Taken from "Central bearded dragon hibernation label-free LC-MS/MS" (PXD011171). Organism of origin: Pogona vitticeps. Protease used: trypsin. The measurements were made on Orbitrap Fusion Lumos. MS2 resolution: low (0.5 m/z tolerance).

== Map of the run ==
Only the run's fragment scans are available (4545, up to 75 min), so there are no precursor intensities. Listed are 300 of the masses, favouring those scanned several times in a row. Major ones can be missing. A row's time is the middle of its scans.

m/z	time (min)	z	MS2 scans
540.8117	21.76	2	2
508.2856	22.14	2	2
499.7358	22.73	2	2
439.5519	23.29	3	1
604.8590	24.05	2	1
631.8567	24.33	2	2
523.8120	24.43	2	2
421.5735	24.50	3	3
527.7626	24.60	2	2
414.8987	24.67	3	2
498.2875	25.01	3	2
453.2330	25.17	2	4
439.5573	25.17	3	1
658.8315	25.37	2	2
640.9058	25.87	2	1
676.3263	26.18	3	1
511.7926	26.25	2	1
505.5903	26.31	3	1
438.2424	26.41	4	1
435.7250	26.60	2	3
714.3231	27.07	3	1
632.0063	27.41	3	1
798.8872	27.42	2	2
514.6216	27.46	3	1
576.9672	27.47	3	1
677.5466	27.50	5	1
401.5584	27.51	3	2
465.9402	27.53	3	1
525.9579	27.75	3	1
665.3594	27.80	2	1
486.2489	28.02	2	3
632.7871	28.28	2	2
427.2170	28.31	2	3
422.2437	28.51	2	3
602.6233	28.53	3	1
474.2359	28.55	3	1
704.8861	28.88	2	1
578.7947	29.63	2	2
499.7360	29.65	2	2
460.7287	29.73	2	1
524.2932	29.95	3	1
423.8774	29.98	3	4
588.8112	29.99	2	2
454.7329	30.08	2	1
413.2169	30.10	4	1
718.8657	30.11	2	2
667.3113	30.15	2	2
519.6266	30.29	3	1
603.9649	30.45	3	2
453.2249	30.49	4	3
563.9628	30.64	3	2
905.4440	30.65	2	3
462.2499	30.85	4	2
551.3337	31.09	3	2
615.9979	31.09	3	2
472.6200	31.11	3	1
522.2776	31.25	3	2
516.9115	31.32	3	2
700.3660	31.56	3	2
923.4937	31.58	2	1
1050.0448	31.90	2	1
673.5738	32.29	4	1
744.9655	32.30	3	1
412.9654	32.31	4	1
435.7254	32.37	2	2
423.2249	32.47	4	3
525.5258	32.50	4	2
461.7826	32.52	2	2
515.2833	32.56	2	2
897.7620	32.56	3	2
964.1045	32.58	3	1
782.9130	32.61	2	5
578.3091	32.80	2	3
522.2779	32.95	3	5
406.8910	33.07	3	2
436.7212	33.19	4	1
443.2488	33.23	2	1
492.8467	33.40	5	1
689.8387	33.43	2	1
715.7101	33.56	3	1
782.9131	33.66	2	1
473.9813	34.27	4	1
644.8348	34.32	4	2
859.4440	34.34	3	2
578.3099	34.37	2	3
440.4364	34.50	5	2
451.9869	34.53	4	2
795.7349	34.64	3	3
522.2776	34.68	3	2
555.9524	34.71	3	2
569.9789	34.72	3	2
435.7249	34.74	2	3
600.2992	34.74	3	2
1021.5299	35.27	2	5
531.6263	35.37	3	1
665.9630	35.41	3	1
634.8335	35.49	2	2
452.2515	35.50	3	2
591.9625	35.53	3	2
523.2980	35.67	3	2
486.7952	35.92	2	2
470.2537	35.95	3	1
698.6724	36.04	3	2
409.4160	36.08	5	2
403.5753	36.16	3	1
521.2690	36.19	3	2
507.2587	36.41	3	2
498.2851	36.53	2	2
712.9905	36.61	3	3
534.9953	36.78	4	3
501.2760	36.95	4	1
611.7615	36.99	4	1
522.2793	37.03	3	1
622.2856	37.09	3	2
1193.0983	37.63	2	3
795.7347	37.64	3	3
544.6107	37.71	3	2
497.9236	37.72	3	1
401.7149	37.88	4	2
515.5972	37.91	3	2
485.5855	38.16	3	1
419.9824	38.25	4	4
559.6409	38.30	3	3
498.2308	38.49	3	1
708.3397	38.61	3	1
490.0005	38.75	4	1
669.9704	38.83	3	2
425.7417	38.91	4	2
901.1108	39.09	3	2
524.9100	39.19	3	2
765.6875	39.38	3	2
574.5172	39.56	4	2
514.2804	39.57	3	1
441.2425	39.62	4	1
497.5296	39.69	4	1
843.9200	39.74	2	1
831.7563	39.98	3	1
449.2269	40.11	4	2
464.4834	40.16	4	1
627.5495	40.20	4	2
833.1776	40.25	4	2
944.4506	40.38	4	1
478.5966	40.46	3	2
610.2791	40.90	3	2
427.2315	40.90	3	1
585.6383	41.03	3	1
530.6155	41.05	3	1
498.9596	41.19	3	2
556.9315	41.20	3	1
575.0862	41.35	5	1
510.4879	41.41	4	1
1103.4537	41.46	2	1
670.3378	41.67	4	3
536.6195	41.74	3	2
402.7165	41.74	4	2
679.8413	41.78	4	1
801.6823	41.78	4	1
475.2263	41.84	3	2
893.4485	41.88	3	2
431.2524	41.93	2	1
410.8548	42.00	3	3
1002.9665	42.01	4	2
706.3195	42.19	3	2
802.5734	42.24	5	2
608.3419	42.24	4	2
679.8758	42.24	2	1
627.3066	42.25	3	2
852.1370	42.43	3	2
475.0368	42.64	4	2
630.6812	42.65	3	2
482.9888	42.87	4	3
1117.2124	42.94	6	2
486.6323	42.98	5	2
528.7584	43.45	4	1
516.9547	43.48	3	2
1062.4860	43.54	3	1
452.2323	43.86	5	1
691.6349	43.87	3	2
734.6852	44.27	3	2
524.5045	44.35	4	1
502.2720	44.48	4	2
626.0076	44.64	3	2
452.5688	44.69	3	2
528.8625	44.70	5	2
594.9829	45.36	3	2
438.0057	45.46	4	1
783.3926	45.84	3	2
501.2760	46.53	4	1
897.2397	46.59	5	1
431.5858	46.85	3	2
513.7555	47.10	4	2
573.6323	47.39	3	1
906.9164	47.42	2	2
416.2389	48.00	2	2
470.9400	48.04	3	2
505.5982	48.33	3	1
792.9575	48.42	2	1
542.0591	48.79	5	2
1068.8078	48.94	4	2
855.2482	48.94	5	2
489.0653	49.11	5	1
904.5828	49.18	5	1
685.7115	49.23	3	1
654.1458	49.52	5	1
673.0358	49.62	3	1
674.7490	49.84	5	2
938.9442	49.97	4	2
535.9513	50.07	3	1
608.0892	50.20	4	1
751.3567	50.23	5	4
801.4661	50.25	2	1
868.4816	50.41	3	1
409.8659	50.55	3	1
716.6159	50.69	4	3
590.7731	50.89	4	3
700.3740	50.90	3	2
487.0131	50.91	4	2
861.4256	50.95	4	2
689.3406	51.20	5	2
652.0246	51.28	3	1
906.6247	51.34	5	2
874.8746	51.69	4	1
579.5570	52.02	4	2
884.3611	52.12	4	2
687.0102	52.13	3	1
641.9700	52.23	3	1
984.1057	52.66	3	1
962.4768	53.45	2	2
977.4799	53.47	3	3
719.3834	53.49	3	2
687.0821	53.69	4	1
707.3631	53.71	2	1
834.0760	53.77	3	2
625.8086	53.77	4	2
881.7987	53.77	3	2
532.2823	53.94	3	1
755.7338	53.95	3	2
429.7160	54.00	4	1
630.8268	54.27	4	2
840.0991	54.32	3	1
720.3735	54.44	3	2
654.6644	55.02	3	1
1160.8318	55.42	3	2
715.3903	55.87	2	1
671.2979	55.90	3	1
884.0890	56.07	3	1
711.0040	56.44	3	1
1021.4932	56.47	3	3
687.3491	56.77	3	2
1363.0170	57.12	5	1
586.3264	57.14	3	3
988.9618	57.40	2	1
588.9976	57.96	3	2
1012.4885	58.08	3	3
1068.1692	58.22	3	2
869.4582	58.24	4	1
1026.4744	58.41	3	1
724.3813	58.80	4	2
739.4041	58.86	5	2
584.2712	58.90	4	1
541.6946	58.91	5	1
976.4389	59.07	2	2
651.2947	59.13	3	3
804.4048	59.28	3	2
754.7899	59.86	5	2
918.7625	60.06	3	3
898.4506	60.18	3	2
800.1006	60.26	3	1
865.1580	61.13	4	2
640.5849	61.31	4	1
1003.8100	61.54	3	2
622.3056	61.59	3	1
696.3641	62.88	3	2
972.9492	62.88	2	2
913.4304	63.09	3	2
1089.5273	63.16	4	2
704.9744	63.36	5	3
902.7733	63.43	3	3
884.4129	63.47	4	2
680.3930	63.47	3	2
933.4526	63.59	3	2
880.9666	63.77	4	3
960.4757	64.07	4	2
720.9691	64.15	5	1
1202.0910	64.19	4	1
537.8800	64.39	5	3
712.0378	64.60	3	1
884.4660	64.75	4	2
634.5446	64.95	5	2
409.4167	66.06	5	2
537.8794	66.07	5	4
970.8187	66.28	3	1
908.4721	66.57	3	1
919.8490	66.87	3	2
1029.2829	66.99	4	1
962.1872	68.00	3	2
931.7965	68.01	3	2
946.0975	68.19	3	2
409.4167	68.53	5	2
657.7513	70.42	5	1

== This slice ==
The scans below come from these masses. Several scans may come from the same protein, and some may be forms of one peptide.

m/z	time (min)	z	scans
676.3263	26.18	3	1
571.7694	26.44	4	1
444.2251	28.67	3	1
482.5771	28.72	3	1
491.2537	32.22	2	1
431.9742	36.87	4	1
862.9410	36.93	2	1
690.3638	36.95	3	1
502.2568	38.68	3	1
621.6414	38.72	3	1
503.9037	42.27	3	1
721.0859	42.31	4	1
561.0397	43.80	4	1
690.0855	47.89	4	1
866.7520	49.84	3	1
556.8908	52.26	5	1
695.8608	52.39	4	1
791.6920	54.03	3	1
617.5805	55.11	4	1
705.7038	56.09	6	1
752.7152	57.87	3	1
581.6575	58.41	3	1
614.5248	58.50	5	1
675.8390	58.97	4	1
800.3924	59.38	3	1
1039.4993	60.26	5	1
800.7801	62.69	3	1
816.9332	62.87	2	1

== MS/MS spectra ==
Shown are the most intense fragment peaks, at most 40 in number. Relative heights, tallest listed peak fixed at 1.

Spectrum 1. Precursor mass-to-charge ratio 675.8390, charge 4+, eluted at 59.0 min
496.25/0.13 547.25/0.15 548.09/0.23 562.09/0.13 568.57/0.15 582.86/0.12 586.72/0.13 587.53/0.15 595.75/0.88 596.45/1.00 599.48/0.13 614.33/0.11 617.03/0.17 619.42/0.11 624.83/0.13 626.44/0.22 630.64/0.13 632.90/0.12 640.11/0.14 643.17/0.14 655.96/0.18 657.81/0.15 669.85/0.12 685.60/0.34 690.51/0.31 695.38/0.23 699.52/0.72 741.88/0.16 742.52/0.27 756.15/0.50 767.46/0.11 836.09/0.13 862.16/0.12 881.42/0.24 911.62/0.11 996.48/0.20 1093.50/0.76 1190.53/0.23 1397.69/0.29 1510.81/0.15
Ion assignments:
mz,ion
547.25,y9^2+
595.75,y10^2+
617.03,b11-18^2+
690.51,b12-18^2+
695.38,y5
699.52,b12^2+
742.52,y19^3+
756.15,b13^2+
881.42,y7
996.48,y8
1093.50,y9
1190.53,y10
1397.69,b12
1510.81,b13
Suggested sequence: LSKFDSERSISFIPPDGEFELMR, probability 0.90
From: AP-2 complex subunit mu (AP2M1, A0A6J0VEQ6)

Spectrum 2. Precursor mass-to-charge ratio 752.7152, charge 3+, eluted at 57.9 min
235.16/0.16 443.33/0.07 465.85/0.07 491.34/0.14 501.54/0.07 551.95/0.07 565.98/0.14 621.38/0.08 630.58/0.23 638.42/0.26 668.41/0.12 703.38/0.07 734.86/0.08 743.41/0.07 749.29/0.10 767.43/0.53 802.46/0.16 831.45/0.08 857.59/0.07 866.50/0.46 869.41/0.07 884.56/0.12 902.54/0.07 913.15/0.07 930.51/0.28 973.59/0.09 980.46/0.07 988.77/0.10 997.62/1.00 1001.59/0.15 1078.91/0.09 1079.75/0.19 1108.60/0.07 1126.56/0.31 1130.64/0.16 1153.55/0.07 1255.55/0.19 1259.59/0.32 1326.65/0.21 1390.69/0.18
Ion assignments:
mz,ion
235.16,a2
465.85,b8^2+
491.34,y5
501.54,b9^2+
565.98,b10^2+
621.38,y6-17 or b11-18^2+
630.58,b11^2+
638.42,y6
703.38,b6
767.43,y7
802.46,b7
866.50,y8
902.54,a8
930.51,b8
973.59,a9
980.46,y9-17
988.77,y18-18^2+
997.62,y9 or y18^2+
1001.59,b9
1078.91,y19^2+
1108.60,y10-18
1126.56,y10
1130.64,b10
1255.55,y11
1259.59,b11
1326.65,y12
1390.69,b12
Suggested sequence: VYGLRNVQAEEMVEFSSGLK, probability 0.99
From: ATP synthase subunit alpha (ATP5F1A, A0ABM5FUJ3)

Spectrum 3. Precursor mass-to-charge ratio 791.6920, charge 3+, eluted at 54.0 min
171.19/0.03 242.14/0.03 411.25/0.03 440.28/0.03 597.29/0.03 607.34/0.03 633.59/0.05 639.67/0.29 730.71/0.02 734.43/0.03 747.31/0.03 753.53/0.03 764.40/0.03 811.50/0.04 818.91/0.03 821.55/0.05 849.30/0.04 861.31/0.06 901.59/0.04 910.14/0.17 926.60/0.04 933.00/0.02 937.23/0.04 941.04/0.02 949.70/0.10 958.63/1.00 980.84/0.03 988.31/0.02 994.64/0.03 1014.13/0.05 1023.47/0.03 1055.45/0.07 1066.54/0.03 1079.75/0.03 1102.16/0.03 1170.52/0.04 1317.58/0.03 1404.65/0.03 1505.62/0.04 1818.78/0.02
Ion assignments:
mz,ion
171.19,b2
242.14,b3
411.25,y7^2+
440.28,b5-18
597.29,y5
639.67,y17^3+
734.43,y6
821.55,y7
861.31,y15^2+
910.14,y16^2+
949.70,y17-18^2+
958.63,y17^2+
1014.13,y18-18^2+
1055.45,y9
1066.54,y19^2+
1102.16,y20^2+
1170.52,y10
1317.58,y11
1404.65,y12
1505.62,y13
1818.78,y16
Suggested sequence: GLASEPPTDTSFDSFSHTSFSR, probability 0.99
From: Proline-rich transmembrane protein 3 isoform X1 (PRRT3, A0ABM5FIY9)

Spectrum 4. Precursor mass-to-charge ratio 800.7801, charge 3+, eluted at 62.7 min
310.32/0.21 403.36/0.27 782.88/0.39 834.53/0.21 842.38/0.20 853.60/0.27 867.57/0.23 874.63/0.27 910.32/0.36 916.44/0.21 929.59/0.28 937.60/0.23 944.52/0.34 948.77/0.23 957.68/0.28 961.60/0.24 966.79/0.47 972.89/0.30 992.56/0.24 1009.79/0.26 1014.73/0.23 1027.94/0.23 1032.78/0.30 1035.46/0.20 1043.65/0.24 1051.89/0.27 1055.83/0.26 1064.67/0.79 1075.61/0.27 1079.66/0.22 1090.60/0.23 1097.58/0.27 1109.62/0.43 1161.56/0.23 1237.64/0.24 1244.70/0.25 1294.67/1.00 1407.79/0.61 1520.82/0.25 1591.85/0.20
Ion assignments:
mz,ion
853.60,y16^2+
910.32,y17^2+
957.68,y18-18^2+
966.79,y18^2+
1055.83,y20-18^2+
1064.67,y20^2+
1109.62,y10
1237.64,y11
1294.67,y12
1407.79,y13
1520.82,y14
1591.85,y15
Suggested sequence: SGQPVLLNALIGKTNFREGSISV, probability 0.90
From: 2-hydroxyacyl-CoA lyase 2 (ILVBL, A0A6J0TM58)

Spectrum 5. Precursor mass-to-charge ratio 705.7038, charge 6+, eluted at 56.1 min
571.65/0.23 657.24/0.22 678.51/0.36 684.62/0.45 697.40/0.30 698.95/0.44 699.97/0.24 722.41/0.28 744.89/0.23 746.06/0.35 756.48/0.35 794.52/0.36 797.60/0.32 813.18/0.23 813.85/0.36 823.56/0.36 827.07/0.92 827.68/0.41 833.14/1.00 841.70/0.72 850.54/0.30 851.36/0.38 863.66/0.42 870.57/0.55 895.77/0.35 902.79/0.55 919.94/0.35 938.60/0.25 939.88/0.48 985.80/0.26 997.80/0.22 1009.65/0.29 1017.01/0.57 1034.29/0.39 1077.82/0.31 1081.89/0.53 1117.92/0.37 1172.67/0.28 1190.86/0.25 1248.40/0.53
Ion assignments:
mz,ion
722.41,b6-18
863.66,y7
902.79,y24^3+
938.60,b8
1081.89,y19^2+
1172.67,y10
1190.86,y21^2+
1248.40,y22^2+
Suggested sequence: YREPPPTPPGYVGIPIDFAEGVSHPVRKPPDYNVALQR, probability 0.90
From: Rap guanine nucleotide exchange factor 2 (RAPGEF2, A0A6J0SL10)

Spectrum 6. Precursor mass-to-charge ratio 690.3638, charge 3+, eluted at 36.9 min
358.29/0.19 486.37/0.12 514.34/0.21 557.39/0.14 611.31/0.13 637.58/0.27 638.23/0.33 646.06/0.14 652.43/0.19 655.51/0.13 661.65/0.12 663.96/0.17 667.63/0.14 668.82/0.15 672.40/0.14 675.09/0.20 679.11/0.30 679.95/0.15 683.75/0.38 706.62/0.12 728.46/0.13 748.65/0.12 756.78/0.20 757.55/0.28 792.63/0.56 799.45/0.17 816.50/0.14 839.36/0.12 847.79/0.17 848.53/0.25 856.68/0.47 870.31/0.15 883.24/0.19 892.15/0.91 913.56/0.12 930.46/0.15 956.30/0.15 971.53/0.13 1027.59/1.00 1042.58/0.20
Ion assignments:
mz,ion
358.29,b4
486.37,b5
514.34,y9^2+ or b16^3+
557.39,b6
663.96,y12^2+
706.62,b15^2+
728.46,y13^2+
756.78,y14^2+
792.63,y15^2+
799.45,y7-17
816.50,y7
856.68,y16^2+
892.15,y17^2+
913.56,y8-17
930.46,y8
956.30,y18^2+
1027.59,y9
1042.58,b11
Suggested sequence: SAKAQAGEGNKPNSAQLELR, probability 0.99
From: Pyridoxal kinase (PDXK, A0ABM5FY06)

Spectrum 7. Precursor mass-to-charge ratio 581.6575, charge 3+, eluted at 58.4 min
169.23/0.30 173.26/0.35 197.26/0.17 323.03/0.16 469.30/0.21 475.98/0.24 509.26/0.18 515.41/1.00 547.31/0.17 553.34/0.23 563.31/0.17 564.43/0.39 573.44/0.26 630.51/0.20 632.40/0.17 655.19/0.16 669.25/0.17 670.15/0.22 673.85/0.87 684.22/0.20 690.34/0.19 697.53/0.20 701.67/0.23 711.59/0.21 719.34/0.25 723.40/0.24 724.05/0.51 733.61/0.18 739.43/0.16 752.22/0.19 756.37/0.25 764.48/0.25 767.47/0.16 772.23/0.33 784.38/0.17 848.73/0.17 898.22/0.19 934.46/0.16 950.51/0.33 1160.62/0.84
Ion assignments:
mz,ion
173.26,a2
475.98,y7^2+
515.41,y13^3+
630.51,y10^2+
673.85,y11^2+
690.34,y5-17
723.40,y12^2+
764.48,y6
772.23,y13^2+
950.51,y7
1160.62,y9
Suggested sequence: SLPVSVPIWGFKEQR, probability 0.99
From: Proline-rich AKT1 substrate 1 (AKT1S1, A0A6J0TN33)

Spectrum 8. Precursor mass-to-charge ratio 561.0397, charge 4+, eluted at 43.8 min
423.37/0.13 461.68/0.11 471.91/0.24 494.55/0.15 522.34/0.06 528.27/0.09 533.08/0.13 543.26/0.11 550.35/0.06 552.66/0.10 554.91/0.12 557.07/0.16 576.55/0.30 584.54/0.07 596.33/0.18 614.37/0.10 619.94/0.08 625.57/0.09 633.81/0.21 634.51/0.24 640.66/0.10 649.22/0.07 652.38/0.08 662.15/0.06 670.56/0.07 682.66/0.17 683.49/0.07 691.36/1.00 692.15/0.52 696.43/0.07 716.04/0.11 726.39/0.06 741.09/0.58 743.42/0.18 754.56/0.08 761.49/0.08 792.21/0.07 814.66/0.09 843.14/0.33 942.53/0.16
Ion assignments:
mz,ion
494.55,y13^3+
533.08,y9^2+
576.55,y10^2+
596.33,b6-18
614.37,b6
633.81,y11^2+
652.38,y5
691.36,y12^2+
741.09,y13^2+
743.42,b7-18
761.49,b7
814.66,y14^2+
843.14,y15^2+
Suggested sequence: QLESVGFVDDSGNLKSPHRR, probability 0.90
From: Rab11 family-interacting protein 2 isoform X1 (RAB11FIP2, A0A6J0T0E7)

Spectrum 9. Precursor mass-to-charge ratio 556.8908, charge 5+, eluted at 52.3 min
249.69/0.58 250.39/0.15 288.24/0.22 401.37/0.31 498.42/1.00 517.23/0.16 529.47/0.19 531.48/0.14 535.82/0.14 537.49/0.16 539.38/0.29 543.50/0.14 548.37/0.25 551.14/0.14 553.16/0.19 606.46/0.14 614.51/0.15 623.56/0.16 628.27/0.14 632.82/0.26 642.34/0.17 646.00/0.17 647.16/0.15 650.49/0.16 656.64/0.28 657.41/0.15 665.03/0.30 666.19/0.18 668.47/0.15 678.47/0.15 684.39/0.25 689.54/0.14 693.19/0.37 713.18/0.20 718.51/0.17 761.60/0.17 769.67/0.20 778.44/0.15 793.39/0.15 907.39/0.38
Ion assignments:
mz,ion
249.69,y4^2+
288.24,y2
401.37,y3
498.42,y4
517.23,b4
628.27,b5-18
665.03,b11^2+
678.47,y12^2+
684.39,y6
793.39,b6
907.39,b7
Suggested sequence: SYHEEFNPPKVPLKDDVTGEPLIR, probability 0.99
From: Adenylate kinase 2, mitochondrial (AK2, A0A6J0U8C5)

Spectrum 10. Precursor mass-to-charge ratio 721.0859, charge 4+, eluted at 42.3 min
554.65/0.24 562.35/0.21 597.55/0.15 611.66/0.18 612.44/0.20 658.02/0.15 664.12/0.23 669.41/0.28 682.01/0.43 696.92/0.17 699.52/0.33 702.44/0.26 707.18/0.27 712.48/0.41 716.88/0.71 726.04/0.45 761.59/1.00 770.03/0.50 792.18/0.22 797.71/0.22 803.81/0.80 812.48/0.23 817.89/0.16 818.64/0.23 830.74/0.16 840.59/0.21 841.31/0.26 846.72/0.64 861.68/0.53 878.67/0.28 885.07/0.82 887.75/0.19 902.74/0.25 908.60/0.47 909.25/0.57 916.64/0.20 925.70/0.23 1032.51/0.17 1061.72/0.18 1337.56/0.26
Ion assignments:
mz,ion
562.35,y4
669.41,y10^2+
699.52,y5
726.04,y11^2+
761.59,y12^2+
770.03,y20^3+
803.81,y21^3+
817.89,y13^2+
830.74,b17^2+
846.72,y6 or y22^3+
861.68,y14^2+
885.07,y23^3+
908.60,y24^3+
916.64,y15-18^2+
925.70,y15^2+
1032.51,b11
1061.72,y18^2+
1337.56,y10
Suggested sequence: GTADETGKSGKQSIAIDDC(cam)TFHQC(cam)VR, probability 0.99
From: AP-2 complex subunit mu (AP2M1, A0A6J0VEQ6)

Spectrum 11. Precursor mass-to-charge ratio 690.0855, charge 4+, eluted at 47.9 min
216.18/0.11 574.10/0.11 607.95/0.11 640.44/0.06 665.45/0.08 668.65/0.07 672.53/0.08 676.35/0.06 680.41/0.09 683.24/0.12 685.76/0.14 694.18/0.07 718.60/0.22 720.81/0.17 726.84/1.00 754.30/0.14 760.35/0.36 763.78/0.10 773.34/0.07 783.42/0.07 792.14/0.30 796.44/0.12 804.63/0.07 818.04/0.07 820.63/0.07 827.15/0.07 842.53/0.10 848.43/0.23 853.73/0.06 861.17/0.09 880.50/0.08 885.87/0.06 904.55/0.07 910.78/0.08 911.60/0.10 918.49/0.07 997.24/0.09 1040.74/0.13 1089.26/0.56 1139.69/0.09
Ion assignments:
mz,ion
216.18,b2
574.10,y15^3+
607.95,y16^3+
683.24,y12^2+
685.76,p-18^4+
694.18,y19^3+
718.60,y13^2+
726.84,y20^3+
760.35,y21^3+
773.34,b15-18^2+
792.14,y14^2+
848.43,y23^3+
910.78,y16^2+
997.24,y18^2+
1040.74,y19^2+
1089.26,y20^2+
1139.69,y21^2+
Suggested sequence: SKYTTPSGDTHFAAVTQFEATDARR, probability 0.90
From: Puromycin-sensitive aminopeptidase isoform X1 (NPEPPS, A0A6J0T2U7)

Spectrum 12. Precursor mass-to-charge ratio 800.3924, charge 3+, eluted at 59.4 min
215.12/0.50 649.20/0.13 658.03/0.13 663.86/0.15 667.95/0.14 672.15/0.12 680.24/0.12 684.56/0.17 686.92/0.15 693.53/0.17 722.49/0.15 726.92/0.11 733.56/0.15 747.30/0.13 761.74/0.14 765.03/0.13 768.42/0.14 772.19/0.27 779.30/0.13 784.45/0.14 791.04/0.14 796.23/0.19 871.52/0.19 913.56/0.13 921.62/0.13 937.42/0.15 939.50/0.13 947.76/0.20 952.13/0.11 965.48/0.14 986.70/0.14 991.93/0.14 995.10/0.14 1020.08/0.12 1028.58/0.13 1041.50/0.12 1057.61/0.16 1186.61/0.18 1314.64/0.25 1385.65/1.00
Ion assignments: no ion series assigned
Suggested sequence: none found

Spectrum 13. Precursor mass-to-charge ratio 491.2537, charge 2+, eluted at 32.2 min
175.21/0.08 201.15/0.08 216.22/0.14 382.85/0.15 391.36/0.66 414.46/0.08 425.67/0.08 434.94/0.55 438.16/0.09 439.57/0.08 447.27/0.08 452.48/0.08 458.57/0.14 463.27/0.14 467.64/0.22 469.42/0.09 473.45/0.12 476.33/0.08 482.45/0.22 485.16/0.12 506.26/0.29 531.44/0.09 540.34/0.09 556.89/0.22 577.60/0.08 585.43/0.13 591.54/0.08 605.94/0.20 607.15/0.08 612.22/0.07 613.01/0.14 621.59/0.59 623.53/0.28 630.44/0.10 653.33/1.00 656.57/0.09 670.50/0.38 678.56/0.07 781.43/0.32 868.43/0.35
Ion assignments:
mz,ion
175.21,y1
201.15,b2
391.36,y3 or y6^2+
434.94,y7^2+
476.33,b4
482.45,p-18^2+
506.26,y4
653.33,y5
678.56,b6
781.43,y6
868.43,y7
Suggested sequence: LSKFDSER, probability 0.99
From: AP-2 complex subunit mu (AP2M1, A0A6J0VEQ6)

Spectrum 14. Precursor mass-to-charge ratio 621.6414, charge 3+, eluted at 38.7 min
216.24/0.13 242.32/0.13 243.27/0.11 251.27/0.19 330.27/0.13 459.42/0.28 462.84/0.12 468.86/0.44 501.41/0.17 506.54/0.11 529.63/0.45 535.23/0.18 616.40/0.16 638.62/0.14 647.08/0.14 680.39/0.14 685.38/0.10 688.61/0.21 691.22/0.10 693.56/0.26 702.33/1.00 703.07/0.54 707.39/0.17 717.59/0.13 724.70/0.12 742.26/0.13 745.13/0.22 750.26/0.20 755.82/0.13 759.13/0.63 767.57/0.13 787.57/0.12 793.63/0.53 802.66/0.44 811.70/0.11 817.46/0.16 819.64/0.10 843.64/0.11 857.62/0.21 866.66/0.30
Ion assignments:
mz,ion
242.32,y2-18
251.27,b2
330.27,y3-17
459.42,b4
468.86,b13^3+
506.54,b14^3+
638.62,b12^2+
693.56,b13-18^2+
702.33,b7 or b13^2+
703.07,y13^2+
759.13,b14^2+
793.63,b15-18^2+
802.66,b15^2+
817.46,b8
857.62,b16-18^2+
866.66,b16^2+
Suggested sequence: HLAHADGDSRNTQISQI, probability 0.99
From: BRISC complex subunit Abraxas 2 (ABRAXAS2, A0A6J0THY9)

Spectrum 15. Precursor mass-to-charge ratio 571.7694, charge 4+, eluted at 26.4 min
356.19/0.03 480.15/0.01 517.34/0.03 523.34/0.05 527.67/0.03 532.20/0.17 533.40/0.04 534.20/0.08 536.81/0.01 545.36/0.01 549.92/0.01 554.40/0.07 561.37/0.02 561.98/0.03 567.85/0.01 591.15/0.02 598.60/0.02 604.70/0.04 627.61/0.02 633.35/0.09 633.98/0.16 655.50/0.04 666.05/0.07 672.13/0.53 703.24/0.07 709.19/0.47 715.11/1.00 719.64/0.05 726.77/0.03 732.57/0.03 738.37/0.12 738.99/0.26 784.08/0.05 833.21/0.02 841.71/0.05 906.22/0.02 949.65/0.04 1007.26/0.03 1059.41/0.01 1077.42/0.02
Ion assignments: no ion series assigned
Suggested sequence: no reliable match

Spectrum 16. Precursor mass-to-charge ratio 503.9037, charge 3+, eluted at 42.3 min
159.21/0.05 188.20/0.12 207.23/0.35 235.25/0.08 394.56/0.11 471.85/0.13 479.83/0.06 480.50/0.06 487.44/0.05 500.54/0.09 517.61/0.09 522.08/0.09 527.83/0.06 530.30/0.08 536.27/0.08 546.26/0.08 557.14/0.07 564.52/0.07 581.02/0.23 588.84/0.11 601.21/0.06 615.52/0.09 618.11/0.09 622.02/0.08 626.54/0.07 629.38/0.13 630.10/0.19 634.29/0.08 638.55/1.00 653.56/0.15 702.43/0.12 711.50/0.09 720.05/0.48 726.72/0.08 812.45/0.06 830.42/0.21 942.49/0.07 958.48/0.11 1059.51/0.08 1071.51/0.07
Ion assignments:
mz,ion
159.21,immonium W
207.23,a2
235.25,b2
479.83,y7^2+
530.30,y8^2+
546.26,y4
581.02,y9^2+
588.84,b10^2+
629.38,y10-18^2+
638.55,y10^2+
653.56,b11^2+
702.43,y5
720.05,y11^2+
812.45,y6-18
830.42,y6
958.48,y7
1059.51,y8
Suggested sequence: AYDTTKQRPDEW, probability 0.99
From: Phospholipid-transporting ATPase (ATP8A1, A0A6J0SZS7)

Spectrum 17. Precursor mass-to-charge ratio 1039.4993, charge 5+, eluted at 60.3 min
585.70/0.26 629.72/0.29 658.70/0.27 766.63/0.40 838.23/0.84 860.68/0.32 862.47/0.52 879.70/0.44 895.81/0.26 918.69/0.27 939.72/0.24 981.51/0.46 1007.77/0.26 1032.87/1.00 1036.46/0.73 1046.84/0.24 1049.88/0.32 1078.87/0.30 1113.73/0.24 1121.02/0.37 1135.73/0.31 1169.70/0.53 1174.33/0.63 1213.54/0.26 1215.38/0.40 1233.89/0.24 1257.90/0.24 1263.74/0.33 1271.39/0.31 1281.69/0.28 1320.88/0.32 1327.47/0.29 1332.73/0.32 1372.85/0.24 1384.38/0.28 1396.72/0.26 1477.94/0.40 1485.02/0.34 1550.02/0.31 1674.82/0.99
Ion assignments: no ion series assigned
Suggested sequence: no confident match

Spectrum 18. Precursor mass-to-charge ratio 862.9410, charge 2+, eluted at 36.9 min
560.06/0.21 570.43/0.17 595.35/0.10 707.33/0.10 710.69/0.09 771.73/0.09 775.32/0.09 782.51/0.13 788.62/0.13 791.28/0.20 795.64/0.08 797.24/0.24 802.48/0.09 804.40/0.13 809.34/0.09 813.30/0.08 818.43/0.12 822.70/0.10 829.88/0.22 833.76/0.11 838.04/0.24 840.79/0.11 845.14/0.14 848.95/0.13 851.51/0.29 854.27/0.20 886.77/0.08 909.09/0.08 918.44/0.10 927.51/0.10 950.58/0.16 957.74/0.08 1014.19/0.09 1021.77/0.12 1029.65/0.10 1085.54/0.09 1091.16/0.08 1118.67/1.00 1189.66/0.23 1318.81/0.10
Ion assignments:
mz,ion
560.06,y11^2+
570.43,y5
595.35,y12^2+
707.33,y6
775.32,b8
851.51,y8
950.58,y9
1118.67,y11
1189.66,y12
1318.81,y13
Suggested sequence: SMSTEAPAVGSHPGKLR, probability 0.99
From: Drebrin-like protein isoform X1 (DBNL, A0A6J0UGD5)

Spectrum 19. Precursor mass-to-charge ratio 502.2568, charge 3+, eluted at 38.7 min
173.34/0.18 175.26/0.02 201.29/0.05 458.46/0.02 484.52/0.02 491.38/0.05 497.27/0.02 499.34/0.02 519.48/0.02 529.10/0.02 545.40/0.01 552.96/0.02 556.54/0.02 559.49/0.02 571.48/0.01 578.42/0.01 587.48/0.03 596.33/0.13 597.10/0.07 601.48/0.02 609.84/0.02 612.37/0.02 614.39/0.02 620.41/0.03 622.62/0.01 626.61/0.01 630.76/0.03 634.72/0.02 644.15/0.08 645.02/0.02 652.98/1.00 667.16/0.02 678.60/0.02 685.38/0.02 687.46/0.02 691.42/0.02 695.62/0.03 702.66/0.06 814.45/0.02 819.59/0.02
Ion assignments:
mz,ion
173.34,a2
201.29,b2
491.38,y5
587.48,y11-18^2+
596.33,y11^2+
620.41,y6
652.98,y12^2+
691.42,y7
702.66,y13^2+
814.45,b7
Suggested sequence: TVLSREQAEGMGAR, probability 0.99
From: Pirin isoform X1 (PIR, A0ABM5FYJ0)

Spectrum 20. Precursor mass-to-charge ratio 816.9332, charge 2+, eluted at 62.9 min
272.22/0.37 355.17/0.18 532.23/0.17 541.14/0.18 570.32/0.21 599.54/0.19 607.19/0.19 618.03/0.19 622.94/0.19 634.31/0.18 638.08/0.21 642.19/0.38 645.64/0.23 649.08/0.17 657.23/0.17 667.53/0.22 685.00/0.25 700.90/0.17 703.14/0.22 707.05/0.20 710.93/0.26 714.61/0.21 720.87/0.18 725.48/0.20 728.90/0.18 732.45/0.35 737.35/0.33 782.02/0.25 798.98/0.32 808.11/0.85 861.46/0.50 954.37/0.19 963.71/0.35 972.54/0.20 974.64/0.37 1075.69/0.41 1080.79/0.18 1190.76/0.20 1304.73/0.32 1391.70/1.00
Ion assignments:
mz,ion
272.22,y2
532.23,y4
541.14,b5-17
645.64,y5
732.45,y6
808.11,p-18^2+
861.46,y7
974.64,y8
1075.69,y9
1190.76,y10
1304.73,y11
1391.70,y12
Suggested sequence: QLSNDTLESIFIPR, probability 0.99
From: BRISC complex subunit Abraxas 2 (ABRAXAS2, A0A6J0THY9)

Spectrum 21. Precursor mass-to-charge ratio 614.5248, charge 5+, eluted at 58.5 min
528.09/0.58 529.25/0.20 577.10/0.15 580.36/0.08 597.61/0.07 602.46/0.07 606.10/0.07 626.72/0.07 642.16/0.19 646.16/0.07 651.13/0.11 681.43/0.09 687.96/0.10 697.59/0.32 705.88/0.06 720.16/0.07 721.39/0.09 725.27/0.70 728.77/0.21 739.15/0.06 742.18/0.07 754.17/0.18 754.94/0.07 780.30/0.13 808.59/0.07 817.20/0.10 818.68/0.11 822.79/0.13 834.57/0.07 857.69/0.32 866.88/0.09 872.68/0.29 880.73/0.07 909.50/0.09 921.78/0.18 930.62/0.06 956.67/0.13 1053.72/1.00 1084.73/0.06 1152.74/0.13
Ion assignments:
mz,ion
687.96,y18^3+
754.17,y14^2+
857.69,y7
909.50,b16^2+
956.67,y8
1053.72,y9
1152.74,y10
Suggested sequence: GVQGFQDYIEKHC(cam)PSAVVPVELQKLAR, probability 0.90
From: Constitutive coactivator of PPAR-gamma-like protein 1 isoform X1 (FAM120A, A0A6J0UJ62)

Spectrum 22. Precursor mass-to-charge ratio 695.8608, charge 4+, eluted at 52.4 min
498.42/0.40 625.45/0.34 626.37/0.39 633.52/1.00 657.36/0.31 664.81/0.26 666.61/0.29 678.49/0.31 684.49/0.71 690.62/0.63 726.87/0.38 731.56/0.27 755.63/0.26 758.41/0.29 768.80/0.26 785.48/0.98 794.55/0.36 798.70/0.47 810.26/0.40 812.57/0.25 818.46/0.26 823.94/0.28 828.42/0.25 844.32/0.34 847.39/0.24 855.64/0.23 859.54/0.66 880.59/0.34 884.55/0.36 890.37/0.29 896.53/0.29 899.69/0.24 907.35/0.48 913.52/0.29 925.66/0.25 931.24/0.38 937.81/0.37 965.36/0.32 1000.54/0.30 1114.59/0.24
Same neutral mass as scan 9, at another charge and at about the same time. Shared peaks include that scan's b7, b11^2+, y4, y6 and y12^2+.
Ion assignments:
mz,ion
498.42,y4
625.45,y17^3+
664.81,b11^2+
678.49,y12^2+
684.49,y6
726.87,y13^2+
755.63,y20^3+
785.48,y7
798.70,y21^3+
844.32,y22^3+
884.55,y8
890.37,b7-17
907.35,b7
937.81,y17^2+
1114.59,y10
Suggested sequence: SYHEEFNPPKVPLKDDVTGEPLIR, probability 0.99
From: Adenylate kinase 2, mitochondrial (AK2, A0A6J0U8C5)

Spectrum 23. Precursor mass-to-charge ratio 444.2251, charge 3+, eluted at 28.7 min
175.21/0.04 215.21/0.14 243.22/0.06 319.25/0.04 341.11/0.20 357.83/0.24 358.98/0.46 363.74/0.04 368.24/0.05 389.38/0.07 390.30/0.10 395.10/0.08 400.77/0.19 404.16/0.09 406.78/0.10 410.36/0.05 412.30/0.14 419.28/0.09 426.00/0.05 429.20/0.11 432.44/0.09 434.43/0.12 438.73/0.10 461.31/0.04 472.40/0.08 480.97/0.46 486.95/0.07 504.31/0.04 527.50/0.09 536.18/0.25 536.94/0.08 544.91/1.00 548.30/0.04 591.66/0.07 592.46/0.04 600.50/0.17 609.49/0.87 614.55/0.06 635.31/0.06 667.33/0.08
Ion assignments:
mz,ion
175.21,y1
215.21,a2 or y2-17
243.22,b2
319.25,y3
390.30,y4
406.78,y10^3+
412.30,y7^2+
480.97,y8^2+
504.31,y5
544.91,y9^2+
600.50,y10-18^2+
609.49,y10^2+
667.33,y6
Suggested sequence: LEQHRYNASGR, probability 0.99
From: Cholinephosphotransferase 1 (CHPT1, A0A6J0UAB8)

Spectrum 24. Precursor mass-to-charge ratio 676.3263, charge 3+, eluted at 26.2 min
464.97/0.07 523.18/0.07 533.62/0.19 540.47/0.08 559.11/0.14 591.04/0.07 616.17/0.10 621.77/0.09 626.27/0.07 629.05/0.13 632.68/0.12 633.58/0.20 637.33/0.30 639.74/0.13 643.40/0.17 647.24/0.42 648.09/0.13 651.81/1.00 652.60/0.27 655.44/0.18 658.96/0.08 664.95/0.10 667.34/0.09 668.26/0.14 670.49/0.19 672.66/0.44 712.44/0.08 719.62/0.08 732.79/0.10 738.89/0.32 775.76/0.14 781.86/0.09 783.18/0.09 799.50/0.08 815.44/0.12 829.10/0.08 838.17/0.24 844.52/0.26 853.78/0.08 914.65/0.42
Ion assignments:
mz,ion
591.04,y22^3+
668.26,b10-18
670.49,p-18^3+
712.44,y7
799.50,y8
829.10,y20^2+
914.65,y23^2+
Suggested sequence: AKGGGGGGGSGGGGDKASPQSAPGR, probability 0.60
From: Microtubule cross-linking factor 3 isoform X1 (MTCL3, A0ABM5G5X8), if the peptide is right

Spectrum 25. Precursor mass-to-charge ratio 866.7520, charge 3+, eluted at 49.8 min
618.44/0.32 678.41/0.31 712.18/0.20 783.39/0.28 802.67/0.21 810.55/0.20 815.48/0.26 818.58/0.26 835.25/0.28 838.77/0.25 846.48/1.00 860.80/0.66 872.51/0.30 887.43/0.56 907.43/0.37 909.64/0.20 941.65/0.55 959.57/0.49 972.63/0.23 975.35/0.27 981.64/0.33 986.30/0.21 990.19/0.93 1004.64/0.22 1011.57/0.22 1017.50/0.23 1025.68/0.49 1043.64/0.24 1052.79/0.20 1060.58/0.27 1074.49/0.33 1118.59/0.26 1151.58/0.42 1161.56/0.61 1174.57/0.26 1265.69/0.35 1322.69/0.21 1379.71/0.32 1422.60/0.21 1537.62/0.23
Ion assignments:
mz,ion
618.44,b6
678.41,y6
712.18,y13^2+
810.55,b16-18^2+ or y15-17^2+
815.48,y7
872.51,y8
941.65,y18^2+
959.57,y9
990.19,y19^2+
1025.68,y20^2+
1074.49,y10
1161.56,y11
1174.57,b12
1422.60,y13
1537.62,y14
Suggested sequence: KGFTLAPSGTVDNFSDSGHSEISSR picked at isotope +2, probability 0.99
From: Rap guanine nucleotide exchange factor 2 (RAPGEF2, A0A6J0SL10)

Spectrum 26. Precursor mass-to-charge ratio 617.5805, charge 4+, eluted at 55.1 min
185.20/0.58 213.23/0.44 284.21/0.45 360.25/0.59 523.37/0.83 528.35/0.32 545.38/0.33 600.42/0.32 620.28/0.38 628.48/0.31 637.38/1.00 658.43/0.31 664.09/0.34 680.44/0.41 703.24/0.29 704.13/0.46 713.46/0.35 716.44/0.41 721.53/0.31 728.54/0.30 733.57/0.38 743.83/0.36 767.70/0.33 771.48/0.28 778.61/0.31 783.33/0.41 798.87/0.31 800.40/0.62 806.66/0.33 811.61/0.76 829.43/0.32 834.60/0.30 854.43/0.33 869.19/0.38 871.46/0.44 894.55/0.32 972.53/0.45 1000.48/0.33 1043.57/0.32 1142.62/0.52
Ion assignments:
mz,ion
185.20,a2
213.23,b2
284.21,b3
360.25,y3
523.37,y4
628.48,b12^2+
637.38,y5
798.87,b15^2+
800.40,y6
834.60,b16^2+
871.46,y7
1000.48,y8
Suggested sequence: LVAVSKTKPAEMVIEAYNYGQR, probability 0.90
From: Pyridoxal phosphate homeostasis protein (PLPBP, A0ABM5EPV4)

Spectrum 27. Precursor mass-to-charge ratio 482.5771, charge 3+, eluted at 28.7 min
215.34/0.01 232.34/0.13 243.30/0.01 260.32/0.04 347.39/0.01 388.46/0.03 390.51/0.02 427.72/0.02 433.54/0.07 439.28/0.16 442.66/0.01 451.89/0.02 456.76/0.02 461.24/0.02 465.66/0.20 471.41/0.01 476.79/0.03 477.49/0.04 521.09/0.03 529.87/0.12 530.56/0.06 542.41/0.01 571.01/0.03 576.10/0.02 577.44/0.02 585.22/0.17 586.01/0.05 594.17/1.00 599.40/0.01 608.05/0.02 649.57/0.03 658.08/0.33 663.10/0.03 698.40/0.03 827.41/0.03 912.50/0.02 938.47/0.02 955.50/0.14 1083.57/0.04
Ion assignments:
mz,ion
232.34,y2 or a2
260.32,b2
388.46,b3
439.28,y11^3+
465.66,y8^2+
521.09,y9-18^2+
529.87,y9^2+
585.22,y10-18^2+
594.17,y10^2+
608.05,b10^2+
658.08,y11^2+
Suggested sequence: MKQEPVRTEDGR, probability 0.99
From: Rho-related GTP-binding protein RhoB (RHOB, A0A6J0SU84)

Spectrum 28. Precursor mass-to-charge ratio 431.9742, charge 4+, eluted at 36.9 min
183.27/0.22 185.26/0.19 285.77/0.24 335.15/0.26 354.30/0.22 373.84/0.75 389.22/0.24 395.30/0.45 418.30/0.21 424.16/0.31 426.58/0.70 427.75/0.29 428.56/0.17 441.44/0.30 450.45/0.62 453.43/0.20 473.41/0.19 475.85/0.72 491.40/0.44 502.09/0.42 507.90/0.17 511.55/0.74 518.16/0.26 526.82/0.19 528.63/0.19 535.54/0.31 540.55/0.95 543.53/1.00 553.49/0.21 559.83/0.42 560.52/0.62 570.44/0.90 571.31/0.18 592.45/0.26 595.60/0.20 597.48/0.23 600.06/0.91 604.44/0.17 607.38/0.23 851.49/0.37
The same neutral mass as scan 18, at another charge and at about the same time. The peaks in common include that scan's y5, y8, y11^2+ and y12^2+.
Ion assignments:
mz,ion
285.77,y5^2+
354.30,y6^2+
373.84,y11^3+
389.22,b4-18
426.58,y8^2+
473.41,y4
475.85,y9^2+
511.55,y10^2+
518.16,b5-18
559.83,y11^2+
570.44,y5
571.31,y5 isotope
595.60,y12^2+
607.38,b6
851.49,y8
Suggested sequence: SMSTEAPAVGSHPGKLR, probability 0.99
From: Drebrin-like protein isoform X1 (DBNL, A0A6J0UGD5)

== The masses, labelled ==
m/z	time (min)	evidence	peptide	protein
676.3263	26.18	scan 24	AKGGGGGGGSGGGGDKASPQSAPGR (uncertain)	MTCL3, if the peptide is right
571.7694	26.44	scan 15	unlabelled	-
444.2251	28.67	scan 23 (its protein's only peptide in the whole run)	LEQHRYNASGR	CHPT1 (rests on one peptide)
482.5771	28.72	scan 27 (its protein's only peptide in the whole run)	MKQEPVRTEDGR	RHOB (rests on one peptide)
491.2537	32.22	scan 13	LSKFDSER	AP2M1
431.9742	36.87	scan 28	SMSTEAPAVGSHPGKLR	DBNL
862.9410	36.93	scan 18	SMSTEAPAVGSHPGKLR	DBNL
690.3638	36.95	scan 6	SAKAQAGEGNKPNSAQLELR	PDXK
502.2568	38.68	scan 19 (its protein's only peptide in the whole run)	TVLSREQAEGMGAR	PIR (rests on one peptide)
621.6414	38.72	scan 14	HLAHADGDSRNTQISQI	ABRAXAS2
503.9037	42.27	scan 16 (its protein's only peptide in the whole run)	AYDTTKQRPDEW	ATP8A1 (rests on one peptide)
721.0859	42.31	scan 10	GTADETGKSGKQSIAIDDC(cam)TFHQC(cam)VR	AP2M1
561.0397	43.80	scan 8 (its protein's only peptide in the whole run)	QLESVGFVDDSGNLKSPHRR	RAB11FIP2 (rests on one peptide)
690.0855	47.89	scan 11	SKYTTPSGDTHFAAVTQFEATDARR	NPEPPS
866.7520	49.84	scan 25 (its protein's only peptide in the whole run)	KGFTLAPSGTVDNFSDSGHSEISSR picked at isotope +2	RAPGEF2 (rests on one peptide)
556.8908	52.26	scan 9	SYHEEFNPPKVPLKDDVTGEPLIR	AK2
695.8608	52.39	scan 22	SYHEEFNPPKVPLKDDVTGEPLIR	AK2
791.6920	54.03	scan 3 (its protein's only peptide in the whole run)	GLASEPPTDTSFDSFSHTSFSR	PRRT3 (rests on one peptide)
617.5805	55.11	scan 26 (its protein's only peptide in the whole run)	LVAVSKTKPAEMVIEAYNYGQR	PLPBP (rests on one peptide)
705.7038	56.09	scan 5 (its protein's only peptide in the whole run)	YREPPPTPPGYVGIPIDFAEGVSHPVRKPPDYNVALQR	RAPGEF2 (rests on one peptide)
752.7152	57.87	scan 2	VYGLRNVQAEEMVEFSSGLK	ATP5F1A
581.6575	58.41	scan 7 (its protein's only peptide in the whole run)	SLPVSVPIWGFKEQR	AKT1S1 (rests on one peptide)
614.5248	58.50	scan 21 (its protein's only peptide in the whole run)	GVQGFQDYIEKHC(cam)PSAVVPVELQKLAR	FAM120A (rests on one peptide)
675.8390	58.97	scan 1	LSKFDSERSISFIPPDGEFELMR	AP2M1
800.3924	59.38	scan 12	unlabelled	-
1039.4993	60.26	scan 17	unlabelled	-
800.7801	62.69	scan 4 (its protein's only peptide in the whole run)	SGQPVLLNALIGKTNFREGSISV	ILVBL (rests on one peptide)
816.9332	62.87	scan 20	QLSNDTLESIFIPR	ABRAXAS2

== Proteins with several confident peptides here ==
- Scans 1, 10 and 13: 3 peptides of AP-2 complex subunit mu (AP2M1, A0A6J0VEQ6). These scans cover residues 226-274 of its 433 residues.
- Scans 5 and 25: 2 peptides of Rap guanine nucleotide exchange factor 2 (RAPGEF2, A0A6J0SL10). These scans cover residues 1280-1304 and 1549-1586 of its 1651 residues.
- Scans 14 and 20: 2 peptides of BRISC complex subunit Abraxas 2 (ABRAXAS2, A0A6J0THY9). These scans cover residues 269-282 and 399-415 of its 415 residues.